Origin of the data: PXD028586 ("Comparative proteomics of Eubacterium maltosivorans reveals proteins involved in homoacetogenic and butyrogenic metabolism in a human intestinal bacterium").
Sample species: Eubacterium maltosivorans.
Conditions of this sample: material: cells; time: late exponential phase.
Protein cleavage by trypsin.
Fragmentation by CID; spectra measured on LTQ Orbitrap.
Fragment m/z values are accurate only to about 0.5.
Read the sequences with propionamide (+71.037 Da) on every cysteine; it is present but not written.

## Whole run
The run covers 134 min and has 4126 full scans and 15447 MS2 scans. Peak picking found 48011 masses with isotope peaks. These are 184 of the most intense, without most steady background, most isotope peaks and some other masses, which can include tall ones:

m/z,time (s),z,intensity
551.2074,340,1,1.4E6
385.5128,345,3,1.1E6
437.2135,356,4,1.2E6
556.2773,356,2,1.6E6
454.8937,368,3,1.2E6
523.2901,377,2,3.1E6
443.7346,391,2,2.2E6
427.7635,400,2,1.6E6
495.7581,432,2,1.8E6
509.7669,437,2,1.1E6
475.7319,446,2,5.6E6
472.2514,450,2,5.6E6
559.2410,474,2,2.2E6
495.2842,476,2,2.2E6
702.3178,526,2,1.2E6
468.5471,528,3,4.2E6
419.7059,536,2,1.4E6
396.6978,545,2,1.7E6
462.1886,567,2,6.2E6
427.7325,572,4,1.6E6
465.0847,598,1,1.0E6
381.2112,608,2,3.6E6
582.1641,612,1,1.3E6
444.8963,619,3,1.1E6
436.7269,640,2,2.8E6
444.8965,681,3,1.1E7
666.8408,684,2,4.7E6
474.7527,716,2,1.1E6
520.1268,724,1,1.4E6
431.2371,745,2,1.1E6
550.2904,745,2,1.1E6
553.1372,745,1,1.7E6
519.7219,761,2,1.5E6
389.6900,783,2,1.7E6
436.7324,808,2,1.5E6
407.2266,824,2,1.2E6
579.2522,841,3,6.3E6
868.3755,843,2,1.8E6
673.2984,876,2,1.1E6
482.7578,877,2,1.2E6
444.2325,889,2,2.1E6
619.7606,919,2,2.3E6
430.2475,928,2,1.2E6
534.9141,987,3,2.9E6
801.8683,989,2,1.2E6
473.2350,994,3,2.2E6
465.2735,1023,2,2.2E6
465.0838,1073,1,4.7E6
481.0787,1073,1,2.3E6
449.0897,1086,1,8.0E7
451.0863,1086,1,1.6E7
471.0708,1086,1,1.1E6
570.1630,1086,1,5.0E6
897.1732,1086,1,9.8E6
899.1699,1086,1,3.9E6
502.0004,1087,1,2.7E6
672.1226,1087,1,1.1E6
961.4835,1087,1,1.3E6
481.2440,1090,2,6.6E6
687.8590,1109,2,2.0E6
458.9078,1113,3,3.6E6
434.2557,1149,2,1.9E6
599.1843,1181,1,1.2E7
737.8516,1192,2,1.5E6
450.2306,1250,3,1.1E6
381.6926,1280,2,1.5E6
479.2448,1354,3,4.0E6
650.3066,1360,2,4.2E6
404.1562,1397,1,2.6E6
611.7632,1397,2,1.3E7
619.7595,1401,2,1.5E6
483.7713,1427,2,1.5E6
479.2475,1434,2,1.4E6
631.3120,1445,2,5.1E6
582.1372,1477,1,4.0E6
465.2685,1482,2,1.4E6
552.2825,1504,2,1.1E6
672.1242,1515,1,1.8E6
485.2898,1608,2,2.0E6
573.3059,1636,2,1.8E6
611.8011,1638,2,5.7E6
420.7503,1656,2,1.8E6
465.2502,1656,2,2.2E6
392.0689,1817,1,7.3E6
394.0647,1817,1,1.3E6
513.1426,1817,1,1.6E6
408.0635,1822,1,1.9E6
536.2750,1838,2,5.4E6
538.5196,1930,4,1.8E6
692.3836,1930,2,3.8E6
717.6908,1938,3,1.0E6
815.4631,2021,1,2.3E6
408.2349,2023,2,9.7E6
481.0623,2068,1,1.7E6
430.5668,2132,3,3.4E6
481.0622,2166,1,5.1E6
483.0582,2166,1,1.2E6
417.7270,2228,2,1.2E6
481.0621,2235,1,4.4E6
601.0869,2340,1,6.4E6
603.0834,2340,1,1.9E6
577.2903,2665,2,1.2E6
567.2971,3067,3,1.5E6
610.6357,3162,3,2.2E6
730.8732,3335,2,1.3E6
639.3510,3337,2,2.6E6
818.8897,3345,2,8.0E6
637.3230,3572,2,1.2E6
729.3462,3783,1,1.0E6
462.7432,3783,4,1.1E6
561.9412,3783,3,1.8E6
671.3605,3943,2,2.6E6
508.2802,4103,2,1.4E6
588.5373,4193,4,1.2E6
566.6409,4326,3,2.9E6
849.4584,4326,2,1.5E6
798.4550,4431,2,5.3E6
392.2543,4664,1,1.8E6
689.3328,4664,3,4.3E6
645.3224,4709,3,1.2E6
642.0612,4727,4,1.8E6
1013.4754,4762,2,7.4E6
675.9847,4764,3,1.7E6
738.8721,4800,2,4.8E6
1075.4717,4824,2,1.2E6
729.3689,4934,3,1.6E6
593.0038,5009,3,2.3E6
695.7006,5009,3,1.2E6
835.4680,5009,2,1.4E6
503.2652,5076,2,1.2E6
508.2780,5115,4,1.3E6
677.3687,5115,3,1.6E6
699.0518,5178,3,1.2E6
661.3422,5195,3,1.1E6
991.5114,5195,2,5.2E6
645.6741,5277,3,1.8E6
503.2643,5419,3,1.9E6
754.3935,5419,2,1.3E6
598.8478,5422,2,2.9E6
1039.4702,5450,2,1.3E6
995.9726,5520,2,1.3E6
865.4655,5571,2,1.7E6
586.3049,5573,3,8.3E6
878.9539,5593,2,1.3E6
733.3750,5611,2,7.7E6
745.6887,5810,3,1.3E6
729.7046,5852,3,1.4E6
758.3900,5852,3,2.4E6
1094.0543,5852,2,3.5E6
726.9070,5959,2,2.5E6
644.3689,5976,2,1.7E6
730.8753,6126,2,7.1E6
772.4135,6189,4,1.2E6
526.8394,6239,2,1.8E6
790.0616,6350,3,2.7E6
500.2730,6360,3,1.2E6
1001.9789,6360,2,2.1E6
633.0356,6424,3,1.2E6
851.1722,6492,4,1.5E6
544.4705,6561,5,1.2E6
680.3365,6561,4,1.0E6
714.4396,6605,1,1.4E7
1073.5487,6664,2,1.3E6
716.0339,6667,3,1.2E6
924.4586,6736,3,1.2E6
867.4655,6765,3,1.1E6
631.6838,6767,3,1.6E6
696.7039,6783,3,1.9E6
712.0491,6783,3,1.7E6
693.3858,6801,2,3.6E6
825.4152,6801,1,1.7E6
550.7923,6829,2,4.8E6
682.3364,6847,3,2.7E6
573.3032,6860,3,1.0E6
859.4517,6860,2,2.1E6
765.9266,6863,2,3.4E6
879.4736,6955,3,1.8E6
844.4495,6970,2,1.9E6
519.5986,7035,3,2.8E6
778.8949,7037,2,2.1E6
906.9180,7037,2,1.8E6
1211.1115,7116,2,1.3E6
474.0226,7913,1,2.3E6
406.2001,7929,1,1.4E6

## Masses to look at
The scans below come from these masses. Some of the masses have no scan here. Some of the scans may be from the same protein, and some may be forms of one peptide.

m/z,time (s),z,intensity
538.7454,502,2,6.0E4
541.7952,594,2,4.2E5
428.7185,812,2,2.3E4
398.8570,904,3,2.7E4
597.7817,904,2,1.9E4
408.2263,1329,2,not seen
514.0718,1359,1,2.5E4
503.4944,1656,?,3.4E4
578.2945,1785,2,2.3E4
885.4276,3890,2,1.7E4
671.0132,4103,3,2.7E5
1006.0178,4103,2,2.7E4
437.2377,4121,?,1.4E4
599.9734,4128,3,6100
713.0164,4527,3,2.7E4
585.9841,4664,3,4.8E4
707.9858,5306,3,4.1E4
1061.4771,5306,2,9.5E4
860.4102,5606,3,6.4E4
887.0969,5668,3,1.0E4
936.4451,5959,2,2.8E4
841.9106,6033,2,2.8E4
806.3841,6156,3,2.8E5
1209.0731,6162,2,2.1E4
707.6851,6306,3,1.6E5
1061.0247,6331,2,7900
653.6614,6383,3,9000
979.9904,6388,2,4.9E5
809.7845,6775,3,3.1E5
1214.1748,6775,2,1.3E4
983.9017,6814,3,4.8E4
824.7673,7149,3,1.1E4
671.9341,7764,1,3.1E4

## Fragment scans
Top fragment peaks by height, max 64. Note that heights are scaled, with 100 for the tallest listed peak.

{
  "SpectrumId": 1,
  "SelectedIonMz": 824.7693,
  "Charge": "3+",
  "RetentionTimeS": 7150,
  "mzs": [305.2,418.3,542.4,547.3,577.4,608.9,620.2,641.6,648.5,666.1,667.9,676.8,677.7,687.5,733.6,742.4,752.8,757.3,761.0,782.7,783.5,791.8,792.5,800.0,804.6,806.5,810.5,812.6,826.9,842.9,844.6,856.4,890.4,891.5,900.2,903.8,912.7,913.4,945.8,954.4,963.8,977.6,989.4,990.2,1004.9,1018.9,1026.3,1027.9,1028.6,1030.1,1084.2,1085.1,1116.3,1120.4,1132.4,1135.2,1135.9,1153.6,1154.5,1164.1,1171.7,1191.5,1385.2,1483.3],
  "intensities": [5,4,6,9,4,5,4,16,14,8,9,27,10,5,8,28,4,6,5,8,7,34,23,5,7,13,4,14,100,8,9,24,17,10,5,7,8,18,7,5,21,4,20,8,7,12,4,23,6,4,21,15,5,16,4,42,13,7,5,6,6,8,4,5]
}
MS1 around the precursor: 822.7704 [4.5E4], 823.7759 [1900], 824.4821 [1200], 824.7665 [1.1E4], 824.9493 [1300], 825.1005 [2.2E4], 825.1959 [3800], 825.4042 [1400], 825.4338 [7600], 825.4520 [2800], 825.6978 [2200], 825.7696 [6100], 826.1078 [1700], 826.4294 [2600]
Call: EIGRPLPFGDAQAMVELTELTGK (prob. 99%)
Protein: Aldehyde ferredoxin oxidoreductase (CPZ25_002030, A0A4P9C438)
Ion assignments: y3 (305.2); y4 (418.3); y5 (547.3); b11++ (577.4); b12++ (641.6); y6 (648.5); b13-H2O++ (667.9); b13++ (676.8); b14++ (742.4); b15++ (791.8); b16++ (856.4); y8 (890.4); y8 iso1 (891.5); b17++ (913.4); b18-H2O++ (954.4); b18++ (963.8); y9 (989.4); y9 iso1 (990.2); b19-H2O++ (1018.9); b19++ (1027.9); y10 (1120.4); b21++ (1135.2); b11 (1153.6); b11 iso1 (1154.5); y11 (1191.5)

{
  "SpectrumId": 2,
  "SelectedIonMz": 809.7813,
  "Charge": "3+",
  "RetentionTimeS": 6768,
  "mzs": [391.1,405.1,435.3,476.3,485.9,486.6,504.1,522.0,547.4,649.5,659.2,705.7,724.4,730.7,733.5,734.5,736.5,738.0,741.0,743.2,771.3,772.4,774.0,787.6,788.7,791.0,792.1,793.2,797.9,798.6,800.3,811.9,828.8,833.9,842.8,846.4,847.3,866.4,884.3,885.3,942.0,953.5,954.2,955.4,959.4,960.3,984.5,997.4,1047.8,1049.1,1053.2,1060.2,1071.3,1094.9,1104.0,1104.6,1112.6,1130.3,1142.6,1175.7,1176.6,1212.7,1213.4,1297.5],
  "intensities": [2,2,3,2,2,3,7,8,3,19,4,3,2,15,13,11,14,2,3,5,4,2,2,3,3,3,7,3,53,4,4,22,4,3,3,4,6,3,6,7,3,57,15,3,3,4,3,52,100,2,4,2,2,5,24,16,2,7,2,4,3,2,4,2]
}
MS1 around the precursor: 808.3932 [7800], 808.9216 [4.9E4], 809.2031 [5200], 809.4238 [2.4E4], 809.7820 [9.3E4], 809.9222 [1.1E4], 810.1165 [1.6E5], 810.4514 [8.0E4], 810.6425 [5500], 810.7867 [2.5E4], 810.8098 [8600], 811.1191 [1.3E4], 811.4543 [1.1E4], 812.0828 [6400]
Call: GYLTSPEVLGIPLKTDPLVTEGK (prob. 99%)
Protein: Aldehyde ferredoxin oxidoreductase (CPZ25_002030, A0A4P9C438)
Ion assignments: b5-H2O (504.1); b5 (522.0); y12++ (649.5); y13++ (705.7); y21-H2O+++ or y21-NH3+++ (730.7); y21+++ (736.5); y7 (743.2); b16++ (842.8); b8 (847.3); y18++ (953.5); y9 (959.4); b9 (960.3); b19++ or y19++ (997.4); y20++ or b20++ (1047.8); y21++ (1104.6); y12 (1297.5)

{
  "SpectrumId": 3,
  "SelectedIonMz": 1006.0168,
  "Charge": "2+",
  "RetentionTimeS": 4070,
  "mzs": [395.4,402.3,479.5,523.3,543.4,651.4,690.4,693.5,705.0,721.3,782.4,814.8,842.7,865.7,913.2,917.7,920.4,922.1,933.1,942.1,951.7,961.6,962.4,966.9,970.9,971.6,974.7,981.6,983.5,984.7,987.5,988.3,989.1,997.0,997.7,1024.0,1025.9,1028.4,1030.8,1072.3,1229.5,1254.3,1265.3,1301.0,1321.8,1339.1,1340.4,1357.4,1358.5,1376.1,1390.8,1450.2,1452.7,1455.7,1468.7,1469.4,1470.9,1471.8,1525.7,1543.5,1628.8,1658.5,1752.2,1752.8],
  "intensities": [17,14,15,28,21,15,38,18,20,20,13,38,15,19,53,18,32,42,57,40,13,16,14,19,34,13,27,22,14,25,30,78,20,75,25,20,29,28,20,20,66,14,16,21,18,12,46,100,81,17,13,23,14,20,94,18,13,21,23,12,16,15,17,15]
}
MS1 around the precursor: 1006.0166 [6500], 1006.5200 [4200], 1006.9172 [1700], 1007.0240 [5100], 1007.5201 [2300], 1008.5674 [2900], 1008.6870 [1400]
Call: APLTGTIGASNSGGHFGPELK (prob. 99%)
Protein: Aldehyde ferredoxin oxidoreductase (CPZ25_002030, A0A4P9C438)
Ion assignments: b6-H2O (523.3); y6 (690.4); b9 (782.4); y17++ (814.8); y19++ (922.1); b20++ (933.1); y20-H2O++ (961.6); y20++ (970.9); b11 (983.5); precursor-H2O++ (997.0); y10 (1028.4); y12 (1229.5); b16 (1468.7); b17 (1525.7); y17 (1628.8)

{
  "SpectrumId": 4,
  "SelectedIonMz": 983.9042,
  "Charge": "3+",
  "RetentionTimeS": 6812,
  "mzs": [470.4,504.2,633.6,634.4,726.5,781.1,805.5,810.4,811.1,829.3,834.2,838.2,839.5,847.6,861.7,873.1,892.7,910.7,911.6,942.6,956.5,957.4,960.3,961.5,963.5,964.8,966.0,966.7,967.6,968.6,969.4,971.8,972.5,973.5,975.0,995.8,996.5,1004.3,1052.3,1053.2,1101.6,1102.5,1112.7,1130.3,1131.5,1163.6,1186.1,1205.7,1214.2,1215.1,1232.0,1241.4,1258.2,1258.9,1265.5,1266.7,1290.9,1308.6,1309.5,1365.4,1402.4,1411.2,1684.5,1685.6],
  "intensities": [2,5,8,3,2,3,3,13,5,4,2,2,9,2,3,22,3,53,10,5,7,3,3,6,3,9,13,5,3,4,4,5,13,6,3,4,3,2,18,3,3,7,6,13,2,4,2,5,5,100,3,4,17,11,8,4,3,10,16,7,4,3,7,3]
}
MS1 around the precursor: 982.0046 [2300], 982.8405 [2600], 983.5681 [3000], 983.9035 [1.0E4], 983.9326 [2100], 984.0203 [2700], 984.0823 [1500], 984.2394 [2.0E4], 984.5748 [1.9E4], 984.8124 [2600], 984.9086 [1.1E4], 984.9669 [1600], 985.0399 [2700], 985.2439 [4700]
Against scan 2, the neutral mass is about 522.37 Da heavier. Recurring here: that scan's b9. Shifted by that mass, divided by the ion's charge: scan 2's y7 to 1265.5 (y12 here), y18++ to 1215.1 (y23++ here).
Call: GYLTSPEVLGIPLKTDPLVTEGKAPLLK (prob. 99%)
Protein: Aldehyde ferredoxin oxidoreductase (CPZ25_002030, A0A4P9C438)
Ion assignments: y12++ (633.6); y15++ (805.5); b8-H2O (829.3); y8-NH3 (838.2); y17++ or y26+++ (910.7); y9 (956.5); y9 iso1 (957.4); b9 (960.3); y27+++ (964.8); y20++ (1052.3); y21++ (1101.6); b11 (1130.3); b11 iso1 (1131.5); y23++ (1215.1); y24++ (1258.2); y12 (1265.5); y12 iso1 (1266.7); y25++ (1308.6); b16 (1684.5); b16 iso1 (1685.6)

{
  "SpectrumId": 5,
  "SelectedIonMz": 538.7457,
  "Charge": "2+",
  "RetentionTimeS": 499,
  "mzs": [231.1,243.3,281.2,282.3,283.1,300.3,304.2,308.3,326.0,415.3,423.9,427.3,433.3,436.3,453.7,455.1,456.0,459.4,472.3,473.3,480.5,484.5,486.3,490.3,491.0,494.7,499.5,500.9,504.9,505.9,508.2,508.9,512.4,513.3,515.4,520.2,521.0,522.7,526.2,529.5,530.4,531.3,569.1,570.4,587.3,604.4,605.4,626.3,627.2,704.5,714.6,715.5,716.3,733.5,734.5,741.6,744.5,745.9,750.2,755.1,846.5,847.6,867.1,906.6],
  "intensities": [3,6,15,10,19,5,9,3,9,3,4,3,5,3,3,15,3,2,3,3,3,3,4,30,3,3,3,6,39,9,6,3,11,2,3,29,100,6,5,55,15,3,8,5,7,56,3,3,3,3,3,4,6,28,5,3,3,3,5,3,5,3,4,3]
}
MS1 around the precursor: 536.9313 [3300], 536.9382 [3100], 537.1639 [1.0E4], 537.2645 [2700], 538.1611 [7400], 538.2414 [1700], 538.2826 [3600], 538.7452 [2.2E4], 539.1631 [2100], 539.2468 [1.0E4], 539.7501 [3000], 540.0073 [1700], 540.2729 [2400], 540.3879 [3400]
Call: ETLENGEER (prob. 99%)
Protein: Glycine--tRNA ligase (glyQS, A0A4P9CCK3)
Ion assignments: b2 (231.1); y2 (304.2); y3 (433.3); y4-H2O (472.3); y4 (490.3); precursor-H2O++ (529.5); b5-NH3 (570.4); y5 (604.4); y5 iso1 (605.4); b6-H2O (626.3); y6-NH3 (716.3); y6 (733.5); y6 iso1 (734.5); y7 (846.5); y7 iso1 (847.6)

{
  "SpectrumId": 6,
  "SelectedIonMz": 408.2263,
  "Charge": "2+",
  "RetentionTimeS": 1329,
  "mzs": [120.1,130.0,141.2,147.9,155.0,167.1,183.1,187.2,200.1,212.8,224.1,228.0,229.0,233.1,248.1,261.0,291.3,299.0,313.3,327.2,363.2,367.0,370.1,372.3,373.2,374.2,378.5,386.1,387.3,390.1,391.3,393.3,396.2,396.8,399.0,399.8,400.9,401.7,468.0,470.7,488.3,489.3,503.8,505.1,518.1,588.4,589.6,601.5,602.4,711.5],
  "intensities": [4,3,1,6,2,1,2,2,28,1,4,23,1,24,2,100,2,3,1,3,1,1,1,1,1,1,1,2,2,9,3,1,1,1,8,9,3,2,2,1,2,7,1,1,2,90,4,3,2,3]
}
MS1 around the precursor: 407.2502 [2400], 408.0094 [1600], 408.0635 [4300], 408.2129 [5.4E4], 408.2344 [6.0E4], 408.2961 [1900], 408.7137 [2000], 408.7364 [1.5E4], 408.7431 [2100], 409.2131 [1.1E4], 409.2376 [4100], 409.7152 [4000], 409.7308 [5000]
Call: none found

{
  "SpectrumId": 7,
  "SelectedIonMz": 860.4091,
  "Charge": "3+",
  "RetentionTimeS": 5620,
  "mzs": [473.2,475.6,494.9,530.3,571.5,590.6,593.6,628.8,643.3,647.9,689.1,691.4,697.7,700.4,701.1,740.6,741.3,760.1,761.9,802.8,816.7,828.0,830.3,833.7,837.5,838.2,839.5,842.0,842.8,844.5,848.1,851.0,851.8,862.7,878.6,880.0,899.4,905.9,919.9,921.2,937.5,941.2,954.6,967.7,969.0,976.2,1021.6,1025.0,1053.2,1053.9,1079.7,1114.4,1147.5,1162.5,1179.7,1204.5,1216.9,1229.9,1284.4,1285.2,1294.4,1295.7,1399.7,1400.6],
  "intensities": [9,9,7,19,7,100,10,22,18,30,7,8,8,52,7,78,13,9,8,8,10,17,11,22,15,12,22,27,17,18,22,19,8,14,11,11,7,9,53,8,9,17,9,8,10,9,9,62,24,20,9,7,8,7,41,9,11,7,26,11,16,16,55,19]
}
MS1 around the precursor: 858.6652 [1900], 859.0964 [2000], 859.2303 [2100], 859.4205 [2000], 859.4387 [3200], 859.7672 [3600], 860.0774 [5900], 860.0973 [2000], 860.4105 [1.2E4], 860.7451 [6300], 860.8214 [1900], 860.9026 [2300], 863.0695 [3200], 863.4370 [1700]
Call: GLGTKYFCDEVDPQVDPLGPDNK isolated at M+1 (prob. 99%)
Protein: Aldehyde ferredoxin oxidoreductase (CPZ25_002030, A0A4P9C438)
Ion assignments: y4 (473.2); y5 (530.3); y11++ (590.6); b10++ (593.6); y6 (643.3); y12++ (647.9); b12-H2O++ (691.4); y13++ (697.7); b12++ (700.4); y7 (740.6); y14++ (761.9); y8-H2O (837.5); b15++ (862.7); b16++ (919.9); y9-NH3 (937.5); y9 (954.6); b18++ (1025.0); b19++ (1053.9); y11-NH3 (1162.5); y11 (1179.7); y21++ (1204.5); b22++ (1216.9); b11 (1284.4); b11 iso1 (1285.2); y12 (1294.4); b12 (1399.7); b12 iso1 (1400.6)

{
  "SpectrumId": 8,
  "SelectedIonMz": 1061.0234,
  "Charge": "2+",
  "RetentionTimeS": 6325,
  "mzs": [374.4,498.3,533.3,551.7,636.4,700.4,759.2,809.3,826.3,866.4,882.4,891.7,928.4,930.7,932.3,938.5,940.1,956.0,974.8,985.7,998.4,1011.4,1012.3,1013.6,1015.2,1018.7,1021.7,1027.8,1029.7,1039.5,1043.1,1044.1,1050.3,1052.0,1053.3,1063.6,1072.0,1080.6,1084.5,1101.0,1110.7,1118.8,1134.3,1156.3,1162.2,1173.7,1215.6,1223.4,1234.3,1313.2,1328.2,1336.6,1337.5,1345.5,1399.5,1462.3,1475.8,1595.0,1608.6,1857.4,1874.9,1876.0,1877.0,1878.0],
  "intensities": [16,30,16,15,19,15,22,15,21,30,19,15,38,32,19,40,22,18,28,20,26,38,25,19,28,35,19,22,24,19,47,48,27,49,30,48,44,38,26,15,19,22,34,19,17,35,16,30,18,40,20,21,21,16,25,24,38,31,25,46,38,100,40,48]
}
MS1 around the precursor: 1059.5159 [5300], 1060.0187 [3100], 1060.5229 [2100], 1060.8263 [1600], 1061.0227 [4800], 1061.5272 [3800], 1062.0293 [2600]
Call: GSGGVTVARPEGFMEALTDAR (prob. 90%)
Protein: Aldehyde ferredoxin oxidoreductase (CPZ25_002030, A0A4P9C438)
Ion assignments: b10 (882.4); y17++ (932.3); b19++ (938.5); b11 (1011.4); b11 iso1 (1012.3); precursor-H2O++ (1052.0); y9 (1053.3); b13 (1215.6); y12 (1336.6); y12 iso1 (1337.5); b15 (1475.8); b19 (1876.0); b19 iso1 (1877.0)

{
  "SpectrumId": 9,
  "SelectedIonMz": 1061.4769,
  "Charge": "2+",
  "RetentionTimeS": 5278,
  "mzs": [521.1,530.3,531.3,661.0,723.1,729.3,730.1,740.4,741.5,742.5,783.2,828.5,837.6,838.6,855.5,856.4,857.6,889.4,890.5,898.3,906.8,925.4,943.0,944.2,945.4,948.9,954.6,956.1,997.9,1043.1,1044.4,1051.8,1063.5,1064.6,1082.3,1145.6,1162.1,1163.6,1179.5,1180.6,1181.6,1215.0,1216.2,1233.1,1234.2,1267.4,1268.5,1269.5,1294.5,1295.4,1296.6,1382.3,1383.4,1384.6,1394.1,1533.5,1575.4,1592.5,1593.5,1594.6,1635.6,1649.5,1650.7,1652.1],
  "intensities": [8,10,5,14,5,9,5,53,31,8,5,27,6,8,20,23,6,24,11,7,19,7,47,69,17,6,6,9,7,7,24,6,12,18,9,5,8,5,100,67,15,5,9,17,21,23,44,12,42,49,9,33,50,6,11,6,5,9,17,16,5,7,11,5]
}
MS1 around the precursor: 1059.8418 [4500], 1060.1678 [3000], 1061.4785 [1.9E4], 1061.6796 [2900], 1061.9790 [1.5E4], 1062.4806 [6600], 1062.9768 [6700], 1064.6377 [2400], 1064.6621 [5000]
Call: YFCDEVDPQVDPLGPDNK (prob. 99%)
Protein: Aldehyde ferredoxin oxidoreductase (CPZ25_002030, A0A4P9C438)
Ion assignments: y5 (530.3); b5 (729.3); b5 iso1 (730.1); y7 (740.4); y7 iso1 (741.5); y8 (855.5); y16++ (906.8); b7-H2O (925.4); b7 (943.0); y9 (954.6); y10 (1082.3); y11 (1179.5); y11 iso1 (1180.6); b10 (1267.4); y12 (1294.5); b11 (1382.3); b13-NH3 (1575.4); b13 (1592.5); b14 (1649.5)

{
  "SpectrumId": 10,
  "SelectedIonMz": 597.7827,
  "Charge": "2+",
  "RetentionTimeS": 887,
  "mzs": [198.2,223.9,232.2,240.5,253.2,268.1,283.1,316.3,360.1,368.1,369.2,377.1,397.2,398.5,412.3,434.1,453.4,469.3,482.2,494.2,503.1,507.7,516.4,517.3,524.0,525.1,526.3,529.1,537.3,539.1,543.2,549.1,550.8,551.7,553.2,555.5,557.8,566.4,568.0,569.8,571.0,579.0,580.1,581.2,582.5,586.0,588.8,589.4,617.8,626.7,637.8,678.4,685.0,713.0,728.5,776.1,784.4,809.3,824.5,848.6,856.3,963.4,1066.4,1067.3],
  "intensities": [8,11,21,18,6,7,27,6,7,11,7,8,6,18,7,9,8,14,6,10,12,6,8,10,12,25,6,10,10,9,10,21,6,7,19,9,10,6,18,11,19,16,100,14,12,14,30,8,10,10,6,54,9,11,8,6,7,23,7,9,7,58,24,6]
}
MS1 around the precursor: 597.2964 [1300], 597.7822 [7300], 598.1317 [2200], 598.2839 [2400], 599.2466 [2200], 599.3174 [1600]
Call: KQEMPAYDGR (prob. 99%)
Protein: Aldehyde ferredoxin oxidoreductase (CPZ25_002030, A0A4P9C438)
Ion assignments: y2 (232.2); b3-H2O (368.1); b8++ (482.2); b4 (517.3); precursor-H2O++ (588.8); y6 (678.4); y7 (809.3); b8 (963.4); y9 (1066.4); y9 iso1 (1067.3)

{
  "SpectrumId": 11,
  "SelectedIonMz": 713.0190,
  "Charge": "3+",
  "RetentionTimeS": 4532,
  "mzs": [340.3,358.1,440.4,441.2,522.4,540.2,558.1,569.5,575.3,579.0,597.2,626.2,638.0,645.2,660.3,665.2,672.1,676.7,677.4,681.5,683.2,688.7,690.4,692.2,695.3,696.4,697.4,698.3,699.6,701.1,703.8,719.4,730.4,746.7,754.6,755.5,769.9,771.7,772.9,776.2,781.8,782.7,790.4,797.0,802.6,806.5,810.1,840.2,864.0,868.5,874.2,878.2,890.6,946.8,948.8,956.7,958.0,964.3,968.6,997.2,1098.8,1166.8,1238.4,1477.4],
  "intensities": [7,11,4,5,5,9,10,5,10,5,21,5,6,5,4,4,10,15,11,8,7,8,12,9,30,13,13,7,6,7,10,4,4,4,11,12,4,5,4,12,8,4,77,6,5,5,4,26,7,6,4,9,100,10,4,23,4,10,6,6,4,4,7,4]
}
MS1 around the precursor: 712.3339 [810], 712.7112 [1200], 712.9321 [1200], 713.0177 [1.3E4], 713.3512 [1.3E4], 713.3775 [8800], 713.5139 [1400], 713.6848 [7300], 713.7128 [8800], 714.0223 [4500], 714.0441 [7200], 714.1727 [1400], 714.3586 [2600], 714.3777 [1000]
Call: GSGGVTVARPEGFM[Oxidation]EALTDAR (prob. 99%)
Protein: Aldehyde ferredoxin oxidoreductase (CPZ25_002030, A0A4P9C438)
Ion assignments: b5 (358.1); b6-H2O (441.2); b7-H2O (540.2); y5 (575.3); y12++ (676.7); y13++ (754.6); y14++ (790.4); y15++ (840.2); y16++ (890.6); b19++ (946.8); y18++ (968.6); y19++ (997.2)

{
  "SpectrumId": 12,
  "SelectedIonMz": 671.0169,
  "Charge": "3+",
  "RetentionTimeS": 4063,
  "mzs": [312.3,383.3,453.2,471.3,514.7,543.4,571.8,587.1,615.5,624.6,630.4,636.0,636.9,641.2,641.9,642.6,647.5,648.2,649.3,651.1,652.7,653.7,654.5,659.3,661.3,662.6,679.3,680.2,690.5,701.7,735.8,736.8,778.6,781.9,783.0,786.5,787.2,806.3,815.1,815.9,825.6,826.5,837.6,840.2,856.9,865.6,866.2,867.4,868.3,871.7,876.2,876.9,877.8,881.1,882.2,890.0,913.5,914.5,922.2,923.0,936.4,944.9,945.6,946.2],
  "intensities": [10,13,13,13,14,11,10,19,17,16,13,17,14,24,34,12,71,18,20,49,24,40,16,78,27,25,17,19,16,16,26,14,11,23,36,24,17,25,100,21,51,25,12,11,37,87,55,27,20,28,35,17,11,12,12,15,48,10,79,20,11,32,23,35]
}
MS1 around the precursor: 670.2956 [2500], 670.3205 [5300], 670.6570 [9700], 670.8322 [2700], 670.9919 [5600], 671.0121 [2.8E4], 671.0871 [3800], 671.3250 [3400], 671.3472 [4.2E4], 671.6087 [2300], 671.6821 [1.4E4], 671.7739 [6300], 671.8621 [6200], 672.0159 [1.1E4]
The same neutral mass as scan 3, in a different charge state and at about the same time. Recurring here: scan 3's y6, y17++ and y19++.
Call: APLTGTIGASNSGGHFGPELK (prob. 99%)
Protein: Aldehyde ferredoxin oxidoreductase (CPZ25_002030, A0A4P9C438)
Ion assignments: b4 (383.3); y10++ (514.7); y5 (543.4); y11++ (571.8); y12++ (615.5); y20+++ (647.5); y13++ (651.1); b15++ (661.3); y14++ (679.3); y6 (690.5); y15++ (735.8); y16++ (786.5); y17++ (815.1); y18++ (865.6); y19++ (922.2)

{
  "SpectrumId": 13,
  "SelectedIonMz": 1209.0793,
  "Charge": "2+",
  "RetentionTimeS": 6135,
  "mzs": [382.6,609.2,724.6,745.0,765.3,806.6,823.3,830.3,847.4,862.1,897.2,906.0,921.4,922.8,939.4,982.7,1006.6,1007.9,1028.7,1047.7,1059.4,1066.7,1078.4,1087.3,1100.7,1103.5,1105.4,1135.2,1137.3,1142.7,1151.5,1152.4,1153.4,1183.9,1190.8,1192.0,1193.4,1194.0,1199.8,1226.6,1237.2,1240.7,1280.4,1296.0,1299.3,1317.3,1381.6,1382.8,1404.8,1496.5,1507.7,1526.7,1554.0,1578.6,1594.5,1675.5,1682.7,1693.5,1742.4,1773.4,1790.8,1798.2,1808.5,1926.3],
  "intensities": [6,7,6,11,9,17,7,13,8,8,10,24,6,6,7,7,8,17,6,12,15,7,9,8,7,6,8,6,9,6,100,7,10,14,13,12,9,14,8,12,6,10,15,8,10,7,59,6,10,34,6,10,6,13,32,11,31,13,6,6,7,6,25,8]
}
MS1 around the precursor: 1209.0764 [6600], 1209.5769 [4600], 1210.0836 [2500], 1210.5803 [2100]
Call: DGGVYDKADDTSGEALVDSYLVK (prob. 99%)
Protein: Aldehyde ferredoxin oxidoreductase (CPZ25_002030, A0A4P9C438)
Ion assignments: y5 (609.2); y7 (823.3); b17++ (847.4); y17++ (906.0); b9 (921.4); b11 (1137.3); y22++ (1151.5); y11 (1193.4); precursor-H2O++ (1199.8); y12 (1280.4); y13 (1381.6); y14 (1496.5); b16 (1594.5); b17-H2O (1675.5); y16 (1682.7); b17 (1693.5); b18-H2O (1790.8); b18 (1808.5)

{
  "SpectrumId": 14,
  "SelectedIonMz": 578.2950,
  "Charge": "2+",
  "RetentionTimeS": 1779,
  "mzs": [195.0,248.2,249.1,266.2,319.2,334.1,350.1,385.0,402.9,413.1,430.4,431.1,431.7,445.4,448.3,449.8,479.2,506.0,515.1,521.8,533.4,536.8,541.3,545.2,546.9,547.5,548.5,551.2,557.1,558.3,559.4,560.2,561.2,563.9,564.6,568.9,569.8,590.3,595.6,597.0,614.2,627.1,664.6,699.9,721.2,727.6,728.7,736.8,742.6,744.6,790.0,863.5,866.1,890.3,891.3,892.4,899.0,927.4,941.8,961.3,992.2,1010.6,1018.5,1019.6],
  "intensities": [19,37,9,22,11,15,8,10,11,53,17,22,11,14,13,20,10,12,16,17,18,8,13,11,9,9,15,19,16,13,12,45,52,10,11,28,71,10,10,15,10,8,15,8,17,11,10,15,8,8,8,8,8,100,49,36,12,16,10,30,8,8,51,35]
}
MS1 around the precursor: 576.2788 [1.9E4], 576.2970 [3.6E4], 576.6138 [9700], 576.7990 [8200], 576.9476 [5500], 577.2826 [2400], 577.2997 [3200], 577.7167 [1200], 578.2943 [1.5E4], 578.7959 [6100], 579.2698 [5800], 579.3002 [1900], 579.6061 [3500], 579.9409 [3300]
Call: HGAPELSMSVK (prob. 98%)
Protein: Aldehyde ferredoxin oxidoreductase (CPZ25_002030, A0A4P9C438)
Ion assignments: b2 (195.0); b3-H2O (248.2); b3 (266.2); y5 (551.2); y8 (890.3); y8 iso1 (891.3); y9 (961.3); y10 (1018.5); y10 iso1 (1019.6)

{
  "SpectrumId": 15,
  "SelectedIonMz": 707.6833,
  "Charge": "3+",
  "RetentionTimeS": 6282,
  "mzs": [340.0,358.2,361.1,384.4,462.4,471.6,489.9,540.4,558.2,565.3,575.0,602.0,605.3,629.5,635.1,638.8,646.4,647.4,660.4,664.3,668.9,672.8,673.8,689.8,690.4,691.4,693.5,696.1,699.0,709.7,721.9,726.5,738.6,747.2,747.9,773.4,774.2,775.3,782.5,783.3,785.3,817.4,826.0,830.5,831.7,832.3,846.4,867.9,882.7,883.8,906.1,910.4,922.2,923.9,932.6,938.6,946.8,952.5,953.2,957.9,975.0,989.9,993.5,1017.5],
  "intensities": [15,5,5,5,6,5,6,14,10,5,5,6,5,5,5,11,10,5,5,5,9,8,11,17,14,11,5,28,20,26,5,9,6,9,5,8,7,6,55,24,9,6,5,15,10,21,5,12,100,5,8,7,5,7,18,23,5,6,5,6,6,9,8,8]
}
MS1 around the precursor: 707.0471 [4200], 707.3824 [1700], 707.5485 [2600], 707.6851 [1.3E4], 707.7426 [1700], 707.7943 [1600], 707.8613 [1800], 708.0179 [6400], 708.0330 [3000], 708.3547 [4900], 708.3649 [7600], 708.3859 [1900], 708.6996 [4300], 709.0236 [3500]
Compared with scan 11, the neutral mass is about 16.01 Da lighter. Shared peaks include that scan's b5. Shifted by that mass, divided by the ion's charge: that scan's b19++ to 938.6, y12++ to 668.9, y14++ to 782.5, y15++ to 832.3, y16++ to 882.7.
Call: GSGGVTVARPEGFMEALTDAR (prob. 99%)
Protein: Aldehyde ferredoxin oxidoreductase (CPZ25_002030, A0A4P9C438)
Ion assignments: b5 (358.2); y3 (361.1); y4 (462.4); b7-H2O (540.4); b7 (558.2); y6 (646.4); y6 iso1 (647.4); y12++ (668.9); b14++ (673.8); y13++ (747.2); y14++ (782.5); b9 (785.3); b17++ (830.5); y15++ (832.3); y16++ (882.7); b19++ (938.6)

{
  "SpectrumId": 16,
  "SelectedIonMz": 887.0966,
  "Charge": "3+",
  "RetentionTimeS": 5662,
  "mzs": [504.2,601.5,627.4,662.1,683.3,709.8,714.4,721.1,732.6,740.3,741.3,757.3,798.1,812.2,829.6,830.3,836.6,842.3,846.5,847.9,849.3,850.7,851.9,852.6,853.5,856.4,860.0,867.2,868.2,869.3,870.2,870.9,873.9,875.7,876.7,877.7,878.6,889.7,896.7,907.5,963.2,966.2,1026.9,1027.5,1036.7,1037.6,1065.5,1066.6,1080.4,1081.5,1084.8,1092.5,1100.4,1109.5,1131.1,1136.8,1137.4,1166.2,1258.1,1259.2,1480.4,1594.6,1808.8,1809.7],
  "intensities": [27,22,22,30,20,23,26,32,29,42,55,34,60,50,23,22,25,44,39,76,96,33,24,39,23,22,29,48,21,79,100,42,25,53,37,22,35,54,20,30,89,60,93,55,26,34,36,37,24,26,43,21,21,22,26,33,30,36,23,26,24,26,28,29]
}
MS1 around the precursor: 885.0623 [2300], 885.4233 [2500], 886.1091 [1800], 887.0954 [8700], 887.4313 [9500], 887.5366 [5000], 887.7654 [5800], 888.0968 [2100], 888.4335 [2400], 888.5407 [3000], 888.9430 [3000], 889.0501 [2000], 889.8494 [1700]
Against scan 13, this peptide measures about 242.12 Da heavier. Recurring here: that scan's b11, b16 and b18. Shifted by that mass, divided by the ion's charge: that scan's y7 to 1065.5 (y9 here), y17++ to 1026.9 (y19++ here).
Call: DGGVYDKADDTSGEALVDSYLVKNK (prob. 99%)
Protein: Aldehyde ferredoxin oxidoreductase (CPZ25_002030, A0A4P9C438)
Ion assignments: y5 (601.5); b15-H2O++ (732.6); b15++ (741.3); b16++ (798.1); y15++ (812.2); y16++ (870.2); y18++ (963.2); y8 (966.2); y19++ (1026.9); y9 (1065.5); y20++ (1084.8); a11 (1109.5); b11 (1137.4); y21++ (1166.2); b16 (1594.6); b18 (1808.8); b18 iso1 (1809.7)

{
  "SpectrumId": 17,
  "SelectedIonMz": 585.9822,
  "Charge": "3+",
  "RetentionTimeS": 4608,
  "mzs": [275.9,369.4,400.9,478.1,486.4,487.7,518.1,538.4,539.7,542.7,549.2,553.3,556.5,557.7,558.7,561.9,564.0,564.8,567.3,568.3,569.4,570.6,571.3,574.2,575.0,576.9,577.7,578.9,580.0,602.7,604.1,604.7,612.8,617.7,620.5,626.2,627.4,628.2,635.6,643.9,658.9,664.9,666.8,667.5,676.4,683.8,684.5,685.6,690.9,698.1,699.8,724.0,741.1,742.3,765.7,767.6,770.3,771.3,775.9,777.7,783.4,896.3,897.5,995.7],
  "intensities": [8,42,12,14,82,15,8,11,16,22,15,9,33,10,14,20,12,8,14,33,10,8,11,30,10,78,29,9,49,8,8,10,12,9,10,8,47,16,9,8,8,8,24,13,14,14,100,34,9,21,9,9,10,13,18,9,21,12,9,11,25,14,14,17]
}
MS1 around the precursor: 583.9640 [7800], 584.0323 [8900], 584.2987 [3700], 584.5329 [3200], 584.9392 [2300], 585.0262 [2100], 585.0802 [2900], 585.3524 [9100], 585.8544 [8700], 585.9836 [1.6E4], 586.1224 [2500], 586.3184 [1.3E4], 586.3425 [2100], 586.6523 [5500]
Call: QFNIAAGVEKDTLPPR (prob. 99%)
Protein: Aldehyde ferredoxin oxidoreductase (CPZ25_002030, A0A4P9C438)
Ion assignments: y3 (369.4); y10++ (556.5); b5 (574.2); precursor-H2O+++ (580.0); y12++ (627.4); y13++ (683.8); y6 (698.1); y14++ (741.1)

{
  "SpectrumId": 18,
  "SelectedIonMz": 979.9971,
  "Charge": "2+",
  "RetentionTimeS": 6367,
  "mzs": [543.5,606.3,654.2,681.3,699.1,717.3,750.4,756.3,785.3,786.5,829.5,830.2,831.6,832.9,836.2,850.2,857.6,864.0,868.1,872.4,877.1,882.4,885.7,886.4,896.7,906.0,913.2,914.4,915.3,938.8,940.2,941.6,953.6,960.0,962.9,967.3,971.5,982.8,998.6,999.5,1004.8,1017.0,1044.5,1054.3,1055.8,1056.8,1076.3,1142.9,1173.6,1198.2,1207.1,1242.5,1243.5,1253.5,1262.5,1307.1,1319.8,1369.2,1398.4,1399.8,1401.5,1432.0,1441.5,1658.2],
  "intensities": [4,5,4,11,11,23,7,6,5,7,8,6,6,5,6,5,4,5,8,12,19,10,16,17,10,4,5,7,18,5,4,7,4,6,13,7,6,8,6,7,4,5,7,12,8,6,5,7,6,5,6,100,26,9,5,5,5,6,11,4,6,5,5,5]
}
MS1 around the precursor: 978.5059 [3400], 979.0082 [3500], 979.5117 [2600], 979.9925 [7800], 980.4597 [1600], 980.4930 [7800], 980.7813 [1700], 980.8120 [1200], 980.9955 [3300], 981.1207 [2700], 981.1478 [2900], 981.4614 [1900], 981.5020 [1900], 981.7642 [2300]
Call: GWSTEGVPTEEKVQELGL (prob. 90%)
Protein: Aldehyde ferredoxin oxidoreductase (CPZ25_002030, A0A4P9C438)
Ion assignments: b7-H2O (699.1); b7 (717.3); y7 (786.5); b9 or y8 (915.3); b11 (1173.6); y11 (1242.5); y11 iso1 (1243.5); y13 (1398.4)

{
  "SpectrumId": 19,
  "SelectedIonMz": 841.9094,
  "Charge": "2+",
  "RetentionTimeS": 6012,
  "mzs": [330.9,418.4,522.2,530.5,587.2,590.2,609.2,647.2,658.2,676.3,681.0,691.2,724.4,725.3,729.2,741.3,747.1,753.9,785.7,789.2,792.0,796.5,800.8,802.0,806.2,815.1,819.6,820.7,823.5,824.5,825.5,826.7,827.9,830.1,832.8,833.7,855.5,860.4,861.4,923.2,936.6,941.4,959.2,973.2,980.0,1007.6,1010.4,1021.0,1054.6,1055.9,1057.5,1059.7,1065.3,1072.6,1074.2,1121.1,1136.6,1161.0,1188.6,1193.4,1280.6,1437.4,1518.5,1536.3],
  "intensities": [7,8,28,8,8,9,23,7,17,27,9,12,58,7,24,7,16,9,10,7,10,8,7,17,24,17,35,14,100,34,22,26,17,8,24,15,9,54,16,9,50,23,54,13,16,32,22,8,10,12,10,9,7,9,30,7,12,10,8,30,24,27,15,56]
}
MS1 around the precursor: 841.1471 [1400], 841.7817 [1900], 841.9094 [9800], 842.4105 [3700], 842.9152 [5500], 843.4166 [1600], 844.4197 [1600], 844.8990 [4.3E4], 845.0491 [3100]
Relative to scan 13, this peptide measures about 734.34 Da lighter. Recurring here: scan 13's y5, y7, y11 and y12. Shifted by that mass: scan 13's b16 to 860.4 (b9 here), b17 to 959.2 (b10 here), b18 to 1074.2 (b11 here).
Call: ADDTSGEALVDSYLVK (prob. 99%)
Protein: Aldehyde ferredoxin oxidoreductase (CPZ25_002030, A0A4P9C438)
Ion assignments: y4 (522.2); y5 (609.2); b7-H2O (658.2); b7 (676.3); y6 (724.4); y6 iso1 (725.3); b8-H2O (729.2); b8 (747.1); y7 (823.5); y7 iso1 (824.5); precursor-H2O++ (832.8); b9 (860.4); b9 iso1 (861.4); y8 (936.6); b10-H2O (941.4); b10 (959.2); y9 (1007.6); b11 (1074.2); y10 (1136.6); y11 (1193.4); y12 (1280.6); b14 (1437.4); b15-H2O (1518.5)

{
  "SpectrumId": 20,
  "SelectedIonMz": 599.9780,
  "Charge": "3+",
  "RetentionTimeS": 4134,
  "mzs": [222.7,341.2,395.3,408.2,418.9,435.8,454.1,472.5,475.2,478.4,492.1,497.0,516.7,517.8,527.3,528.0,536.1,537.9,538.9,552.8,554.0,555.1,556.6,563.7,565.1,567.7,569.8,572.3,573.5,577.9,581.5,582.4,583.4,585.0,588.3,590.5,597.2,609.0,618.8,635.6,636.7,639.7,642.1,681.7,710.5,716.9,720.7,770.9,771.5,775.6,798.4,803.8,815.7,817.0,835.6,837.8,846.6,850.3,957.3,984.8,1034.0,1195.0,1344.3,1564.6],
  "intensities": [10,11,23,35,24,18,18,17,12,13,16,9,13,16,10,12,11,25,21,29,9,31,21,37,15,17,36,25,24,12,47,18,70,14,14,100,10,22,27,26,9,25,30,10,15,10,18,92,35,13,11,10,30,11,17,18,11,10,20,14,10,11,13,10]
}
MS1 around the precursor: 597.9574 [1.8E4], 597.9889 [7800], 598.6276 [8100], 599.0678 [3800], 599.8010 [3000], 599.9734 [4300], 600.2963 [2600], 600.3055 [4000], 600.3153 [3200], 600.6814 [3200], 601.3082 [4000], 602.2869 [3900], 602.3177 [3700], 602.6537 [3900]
Call: KEPLNMQAAHDFIGAR (prob. 40%)
Protein: Aldehyde ferredoxin oxidoreductase (CPZ25_002030, A0A4P9C438), if the peptide is right
Ion assignments: y5 (563.7); y11++ (609.0); b11++ (618.8); y14++ (770.9); b15-H2O++ (803.8); y7 (815.7); y15++ (835.6)

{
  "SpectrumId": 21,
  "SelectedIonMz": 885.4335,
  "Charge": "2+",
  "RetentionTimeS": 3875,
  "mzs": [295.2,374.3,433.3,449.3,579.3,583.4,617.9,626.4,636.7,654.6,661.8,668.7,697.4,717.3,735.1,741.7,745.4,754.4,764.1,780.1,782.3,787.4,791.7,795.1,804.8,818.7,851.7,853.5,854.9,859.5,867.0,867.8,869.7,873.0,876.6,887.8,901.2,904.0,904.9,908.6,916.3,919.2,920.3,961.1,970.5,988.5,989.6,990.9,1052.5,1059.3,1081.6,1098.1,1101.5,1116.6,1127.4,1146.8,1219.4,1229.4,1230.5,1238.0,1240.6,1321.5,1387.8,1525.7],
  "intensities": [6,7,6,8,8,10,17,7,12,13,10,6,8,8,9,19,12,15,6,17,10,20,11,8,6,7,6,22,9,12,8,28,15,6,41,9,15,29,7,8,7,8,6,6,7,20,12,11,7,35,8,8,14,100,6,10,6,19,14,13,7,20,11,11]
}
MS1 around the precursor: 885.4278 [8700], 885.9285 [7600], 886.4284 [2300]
Compared with scan 3, the neutral mass is about 241.17 Da lighter. Shared peaks include that scan's b9 and b17. Moved by the same mass: scan 3's y6 to 449.3 (y4 here), y10 to 787.4 (y8 here), y12 to 988.5 (y10 here), y17 to 1387.8 (y15 here).
Call: APLTGTIGASNSGGHFGPE (prob. 99%)
Protein: Aldehyde ferredoxin oxidoreductase (CPZ25_002030, A0A4P9C438)
Ion assignments: y4 (449.3); b7 (654.6); b16++ (735.1); b9 (782.3); y8 (787.4); b10-H2O (851.7); precursor-H2O++ (876.6); y9 (901.2); y10-H2O (970.5); y10 (988.5); y10 iso1 (989.6); b12-H2O (1052.5); y11 (1059.3); y12 (1116.6); b13 (1127.4); y13 (1229.4); y13 iso1 (1230.5); b15 (1321.5); y15 (1387.8); b17 (1525.7)

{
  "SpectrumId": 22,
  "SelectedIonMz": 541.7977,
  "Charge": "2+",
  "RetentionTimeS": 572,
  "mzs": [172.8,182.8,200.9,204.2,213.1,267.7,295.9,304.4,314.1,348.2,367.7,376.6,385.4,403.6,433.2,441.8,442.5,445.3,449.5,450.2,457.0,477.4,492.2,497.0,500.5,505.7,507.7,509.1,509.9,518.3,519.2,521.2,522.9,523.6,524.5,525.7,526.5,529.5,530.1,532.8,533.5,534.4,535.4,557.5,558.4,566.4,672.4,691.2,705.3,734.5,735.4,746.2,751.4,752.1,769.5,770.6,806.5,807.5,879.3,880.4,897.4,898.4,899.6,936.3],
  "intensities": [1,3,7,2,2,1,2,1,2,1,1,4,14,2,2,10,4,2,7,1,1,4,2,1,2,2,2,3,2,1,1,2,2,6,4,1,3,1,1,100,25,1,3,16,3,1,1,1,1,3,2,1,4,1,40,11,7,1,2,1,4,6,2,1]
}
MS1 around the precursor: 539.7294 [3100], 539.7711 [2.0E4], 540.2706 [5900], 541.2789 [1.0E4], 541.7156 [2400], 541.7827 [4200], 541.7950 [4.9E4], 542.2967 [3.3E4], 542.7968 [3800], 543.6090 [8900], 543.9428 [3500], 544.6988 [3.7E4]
Call: EALPDGPAKGK (prob. 99%)
Protein: Aldehyde ferredoxin oxidoreductase (CPZ25_002030, A0A4P9C438)
Ion assignments: y4-H2O or y8++ (385.4); y9++ (441.8); y10++ (477.4); y5 (500.5); b5 (526.5); precursor-H2O++ (532.8); y6 (557.5); y6 iso1 (558.4); y8 (769.5); y8 iso1 (770.6)

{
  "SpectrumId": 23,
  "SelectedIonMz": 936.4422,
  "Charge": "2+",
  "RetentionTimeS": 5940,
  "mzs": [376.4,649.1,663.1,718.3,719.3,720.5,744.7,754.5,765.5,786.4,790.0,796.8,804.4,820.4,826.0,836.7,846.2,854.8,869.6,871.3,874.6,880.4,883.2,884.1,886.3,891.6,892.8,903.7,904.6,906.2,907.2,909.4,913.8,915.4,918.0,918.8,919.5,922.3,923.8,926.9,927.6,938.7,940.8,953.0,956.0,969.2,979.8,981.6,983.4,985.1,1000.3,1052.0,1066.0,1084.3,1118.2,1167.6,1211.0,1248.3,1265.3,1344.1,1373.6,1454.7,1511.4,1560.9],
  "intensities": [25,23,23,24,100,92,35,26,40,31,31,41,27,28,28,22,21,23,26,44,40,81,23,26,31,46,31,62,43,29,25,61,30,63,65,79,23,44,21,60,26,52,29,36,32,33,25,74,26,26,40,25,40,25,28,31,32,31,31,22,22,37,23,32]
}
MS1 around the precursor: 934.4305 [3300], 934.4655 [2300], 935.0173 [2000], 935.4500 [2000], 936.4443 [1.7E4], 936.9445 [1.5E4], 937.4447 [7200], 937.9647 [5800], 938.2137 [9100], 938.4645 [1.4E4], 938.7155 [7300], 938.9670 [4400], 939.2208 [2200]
Call: MIFMTGPLTGTAASCSGR (prob. 60%)
Protein: Aldehyde ferredoxin oxidoreductase (CPZ25_002030, A0A4P9C438), if the peptide is right
Ion assignments: y17++ (871.3); y9 (880.4); b8 (891.6); b8 iso1 (892.8); precursor-H2O++ (927.6); y10 (981.6)

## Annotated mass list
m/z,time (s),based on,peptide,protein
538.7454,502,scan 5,ETLENGEER,glyQS
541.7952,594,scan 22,EALPDGPAKGK,Aldehyde ferredoxin oxidoreductase (A0A4P9C438)
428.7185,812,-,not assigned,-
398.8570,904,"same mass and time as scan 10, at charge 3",KQEMPAYDGR,Aldehyde ferredoxin oxidoreductase (A0A4P9C438)
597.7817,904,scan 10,KQEMPAYDGR,Aldehyde ferredoxin oxidoreductase (A0A4P9C438)
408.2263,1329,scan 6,not assigned,-
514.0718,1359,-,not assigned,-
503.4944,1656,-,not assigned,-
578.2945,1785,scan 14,HGAPELSMSVK,Aldehyde ferredoxin oxidoreductase (A0A4P9C438)
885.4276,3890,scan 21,APLTGTIGASNSGGHFGPE,Aldehyde ferredoxin oxidoreductase (A0A4P9C438)
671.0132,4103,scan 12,APLTGTIGASNSGGHFGPELK,Aldehyde ferredoxin oxidoreductase (A0A4P9C438)
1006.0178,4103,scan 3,APLTGTIGASNSGGHFGPELK,Aldehyde ferredoxin oxidoreductase (A0A4P9C438)
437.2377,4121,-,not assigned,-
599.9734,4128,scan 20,KEPLNMQAAHDFIGAR (only a guess),"Aldehyde ferredoxin oxidoreductase (A0A4P9C438), if the peptide is right"
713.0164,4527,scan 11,GSGGVTVARPEGFM[Oxidation]EALTDAR,Aldehyde ferredoxin oxidoreductase (A0A4P9C438)
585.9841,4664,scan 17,QFNIAAGVEKDTLPPR,Aldehyde ferredoxin oxidoreductase (A0A4P9C438)
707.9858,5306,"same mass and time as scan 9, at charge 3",YFCDEVDPQVDPLGPDNK,Aldehyde ferredoxin oxidoreductase (A0A4P9C438)
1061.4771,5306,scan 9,YFCDEVDPQVDPLGPDNK,Aldehyde ferredoxin oxidoreductase (A0A4P9C438)
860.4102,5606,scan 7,GLGTKYFCDEVDPQVDPLGPDNK isolated at M+1,Aldehyde ferredoxin oxidoreductase (A0A4P9C438)
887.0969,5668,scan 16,DGGVYDKADDTSGEALVDSYLVKNK,Aldehyde ferredoxin oxidoreductase (A0A4P9C438)
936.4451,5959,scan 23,MIFMTGPLTGTAASCSGR (uncertain),"Aldehyde ferredoxin oxidoreductase (A0A4P9C438), if the peptide is right"
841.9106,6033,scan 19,ADDTSGEALVDSYLVK,Aldehyde ferredoxin oxidoreductase (A0A4P9C438)
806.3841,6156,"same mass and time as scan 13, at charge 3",DGGVYDKADDTSGEALVDSYLVK,Aldehyde ferredoxin oxidoreductase (A0A4P9C438)
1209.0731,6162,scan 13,DGGVYDKADDTSGEALVDSYLVK,Aldehyde ferredoxin oxidoreductase (A0A4P9C438)
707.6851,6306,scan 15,GSGGVTVARPEGFMEALTDAR,Aldehyde ferredoxin oxidoreductase (A0A4P9C438)
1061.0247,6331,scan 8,GSGGVTVARPEGFMEALTDAR,Aldehyde ferredoxin oxidoreductase (A0A4P9C438)
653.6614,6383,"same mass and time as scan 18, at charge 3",GWSTEGVPTEEKVQELGL,Aldehyde ferredoxin oxidoreductase (A0A4P9C438)
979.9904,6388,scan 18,GWSTEGVPTEEKVQELGL,Aldehyde ferredoxin oxidoreductase (A0A4P9C438)
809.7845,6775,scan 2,GYLTSPEVLGIPLKTDPLVTEGK,Aldehyde ferredoxin oxidoreductase (A0A4P9C438)
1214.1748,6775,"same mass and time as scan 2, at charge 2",GYLTSPEVLGIPLKTDPLVTEGK,Aldehyde ferredoxin oxidoreductase (A0A4P9C438)
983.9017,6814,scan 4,GYLTSPEVLGIPLKTDPLVTEGKAPLLK,Aldehyde ferredoxin oxidoreductase (A0A4P9C438)
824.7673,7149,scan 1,EIGRPLPFGDAQAMVELTELTGK,Aldehyde ferredoxin oxidoreductase (A0A4P9C438)
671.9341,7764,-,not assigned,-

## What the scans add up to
- Scans 1, 2, 3, 4, 7, 8, 9, 10, 11, 12, 13, 14, 15, 16, 17, 18, 19, 21 and 22: 16 peptides of Aldehyde ferredoxin oxidoreductase (CPZ25_002030, A0A4P9C438). These scans cover residues 36-58, 83-103, 204-224, 262-286, 370-392, 411-431, 452-479, 536-551, 555-565 and 581-598 of its 598 residues. Scans 20 and 23 may belong here too.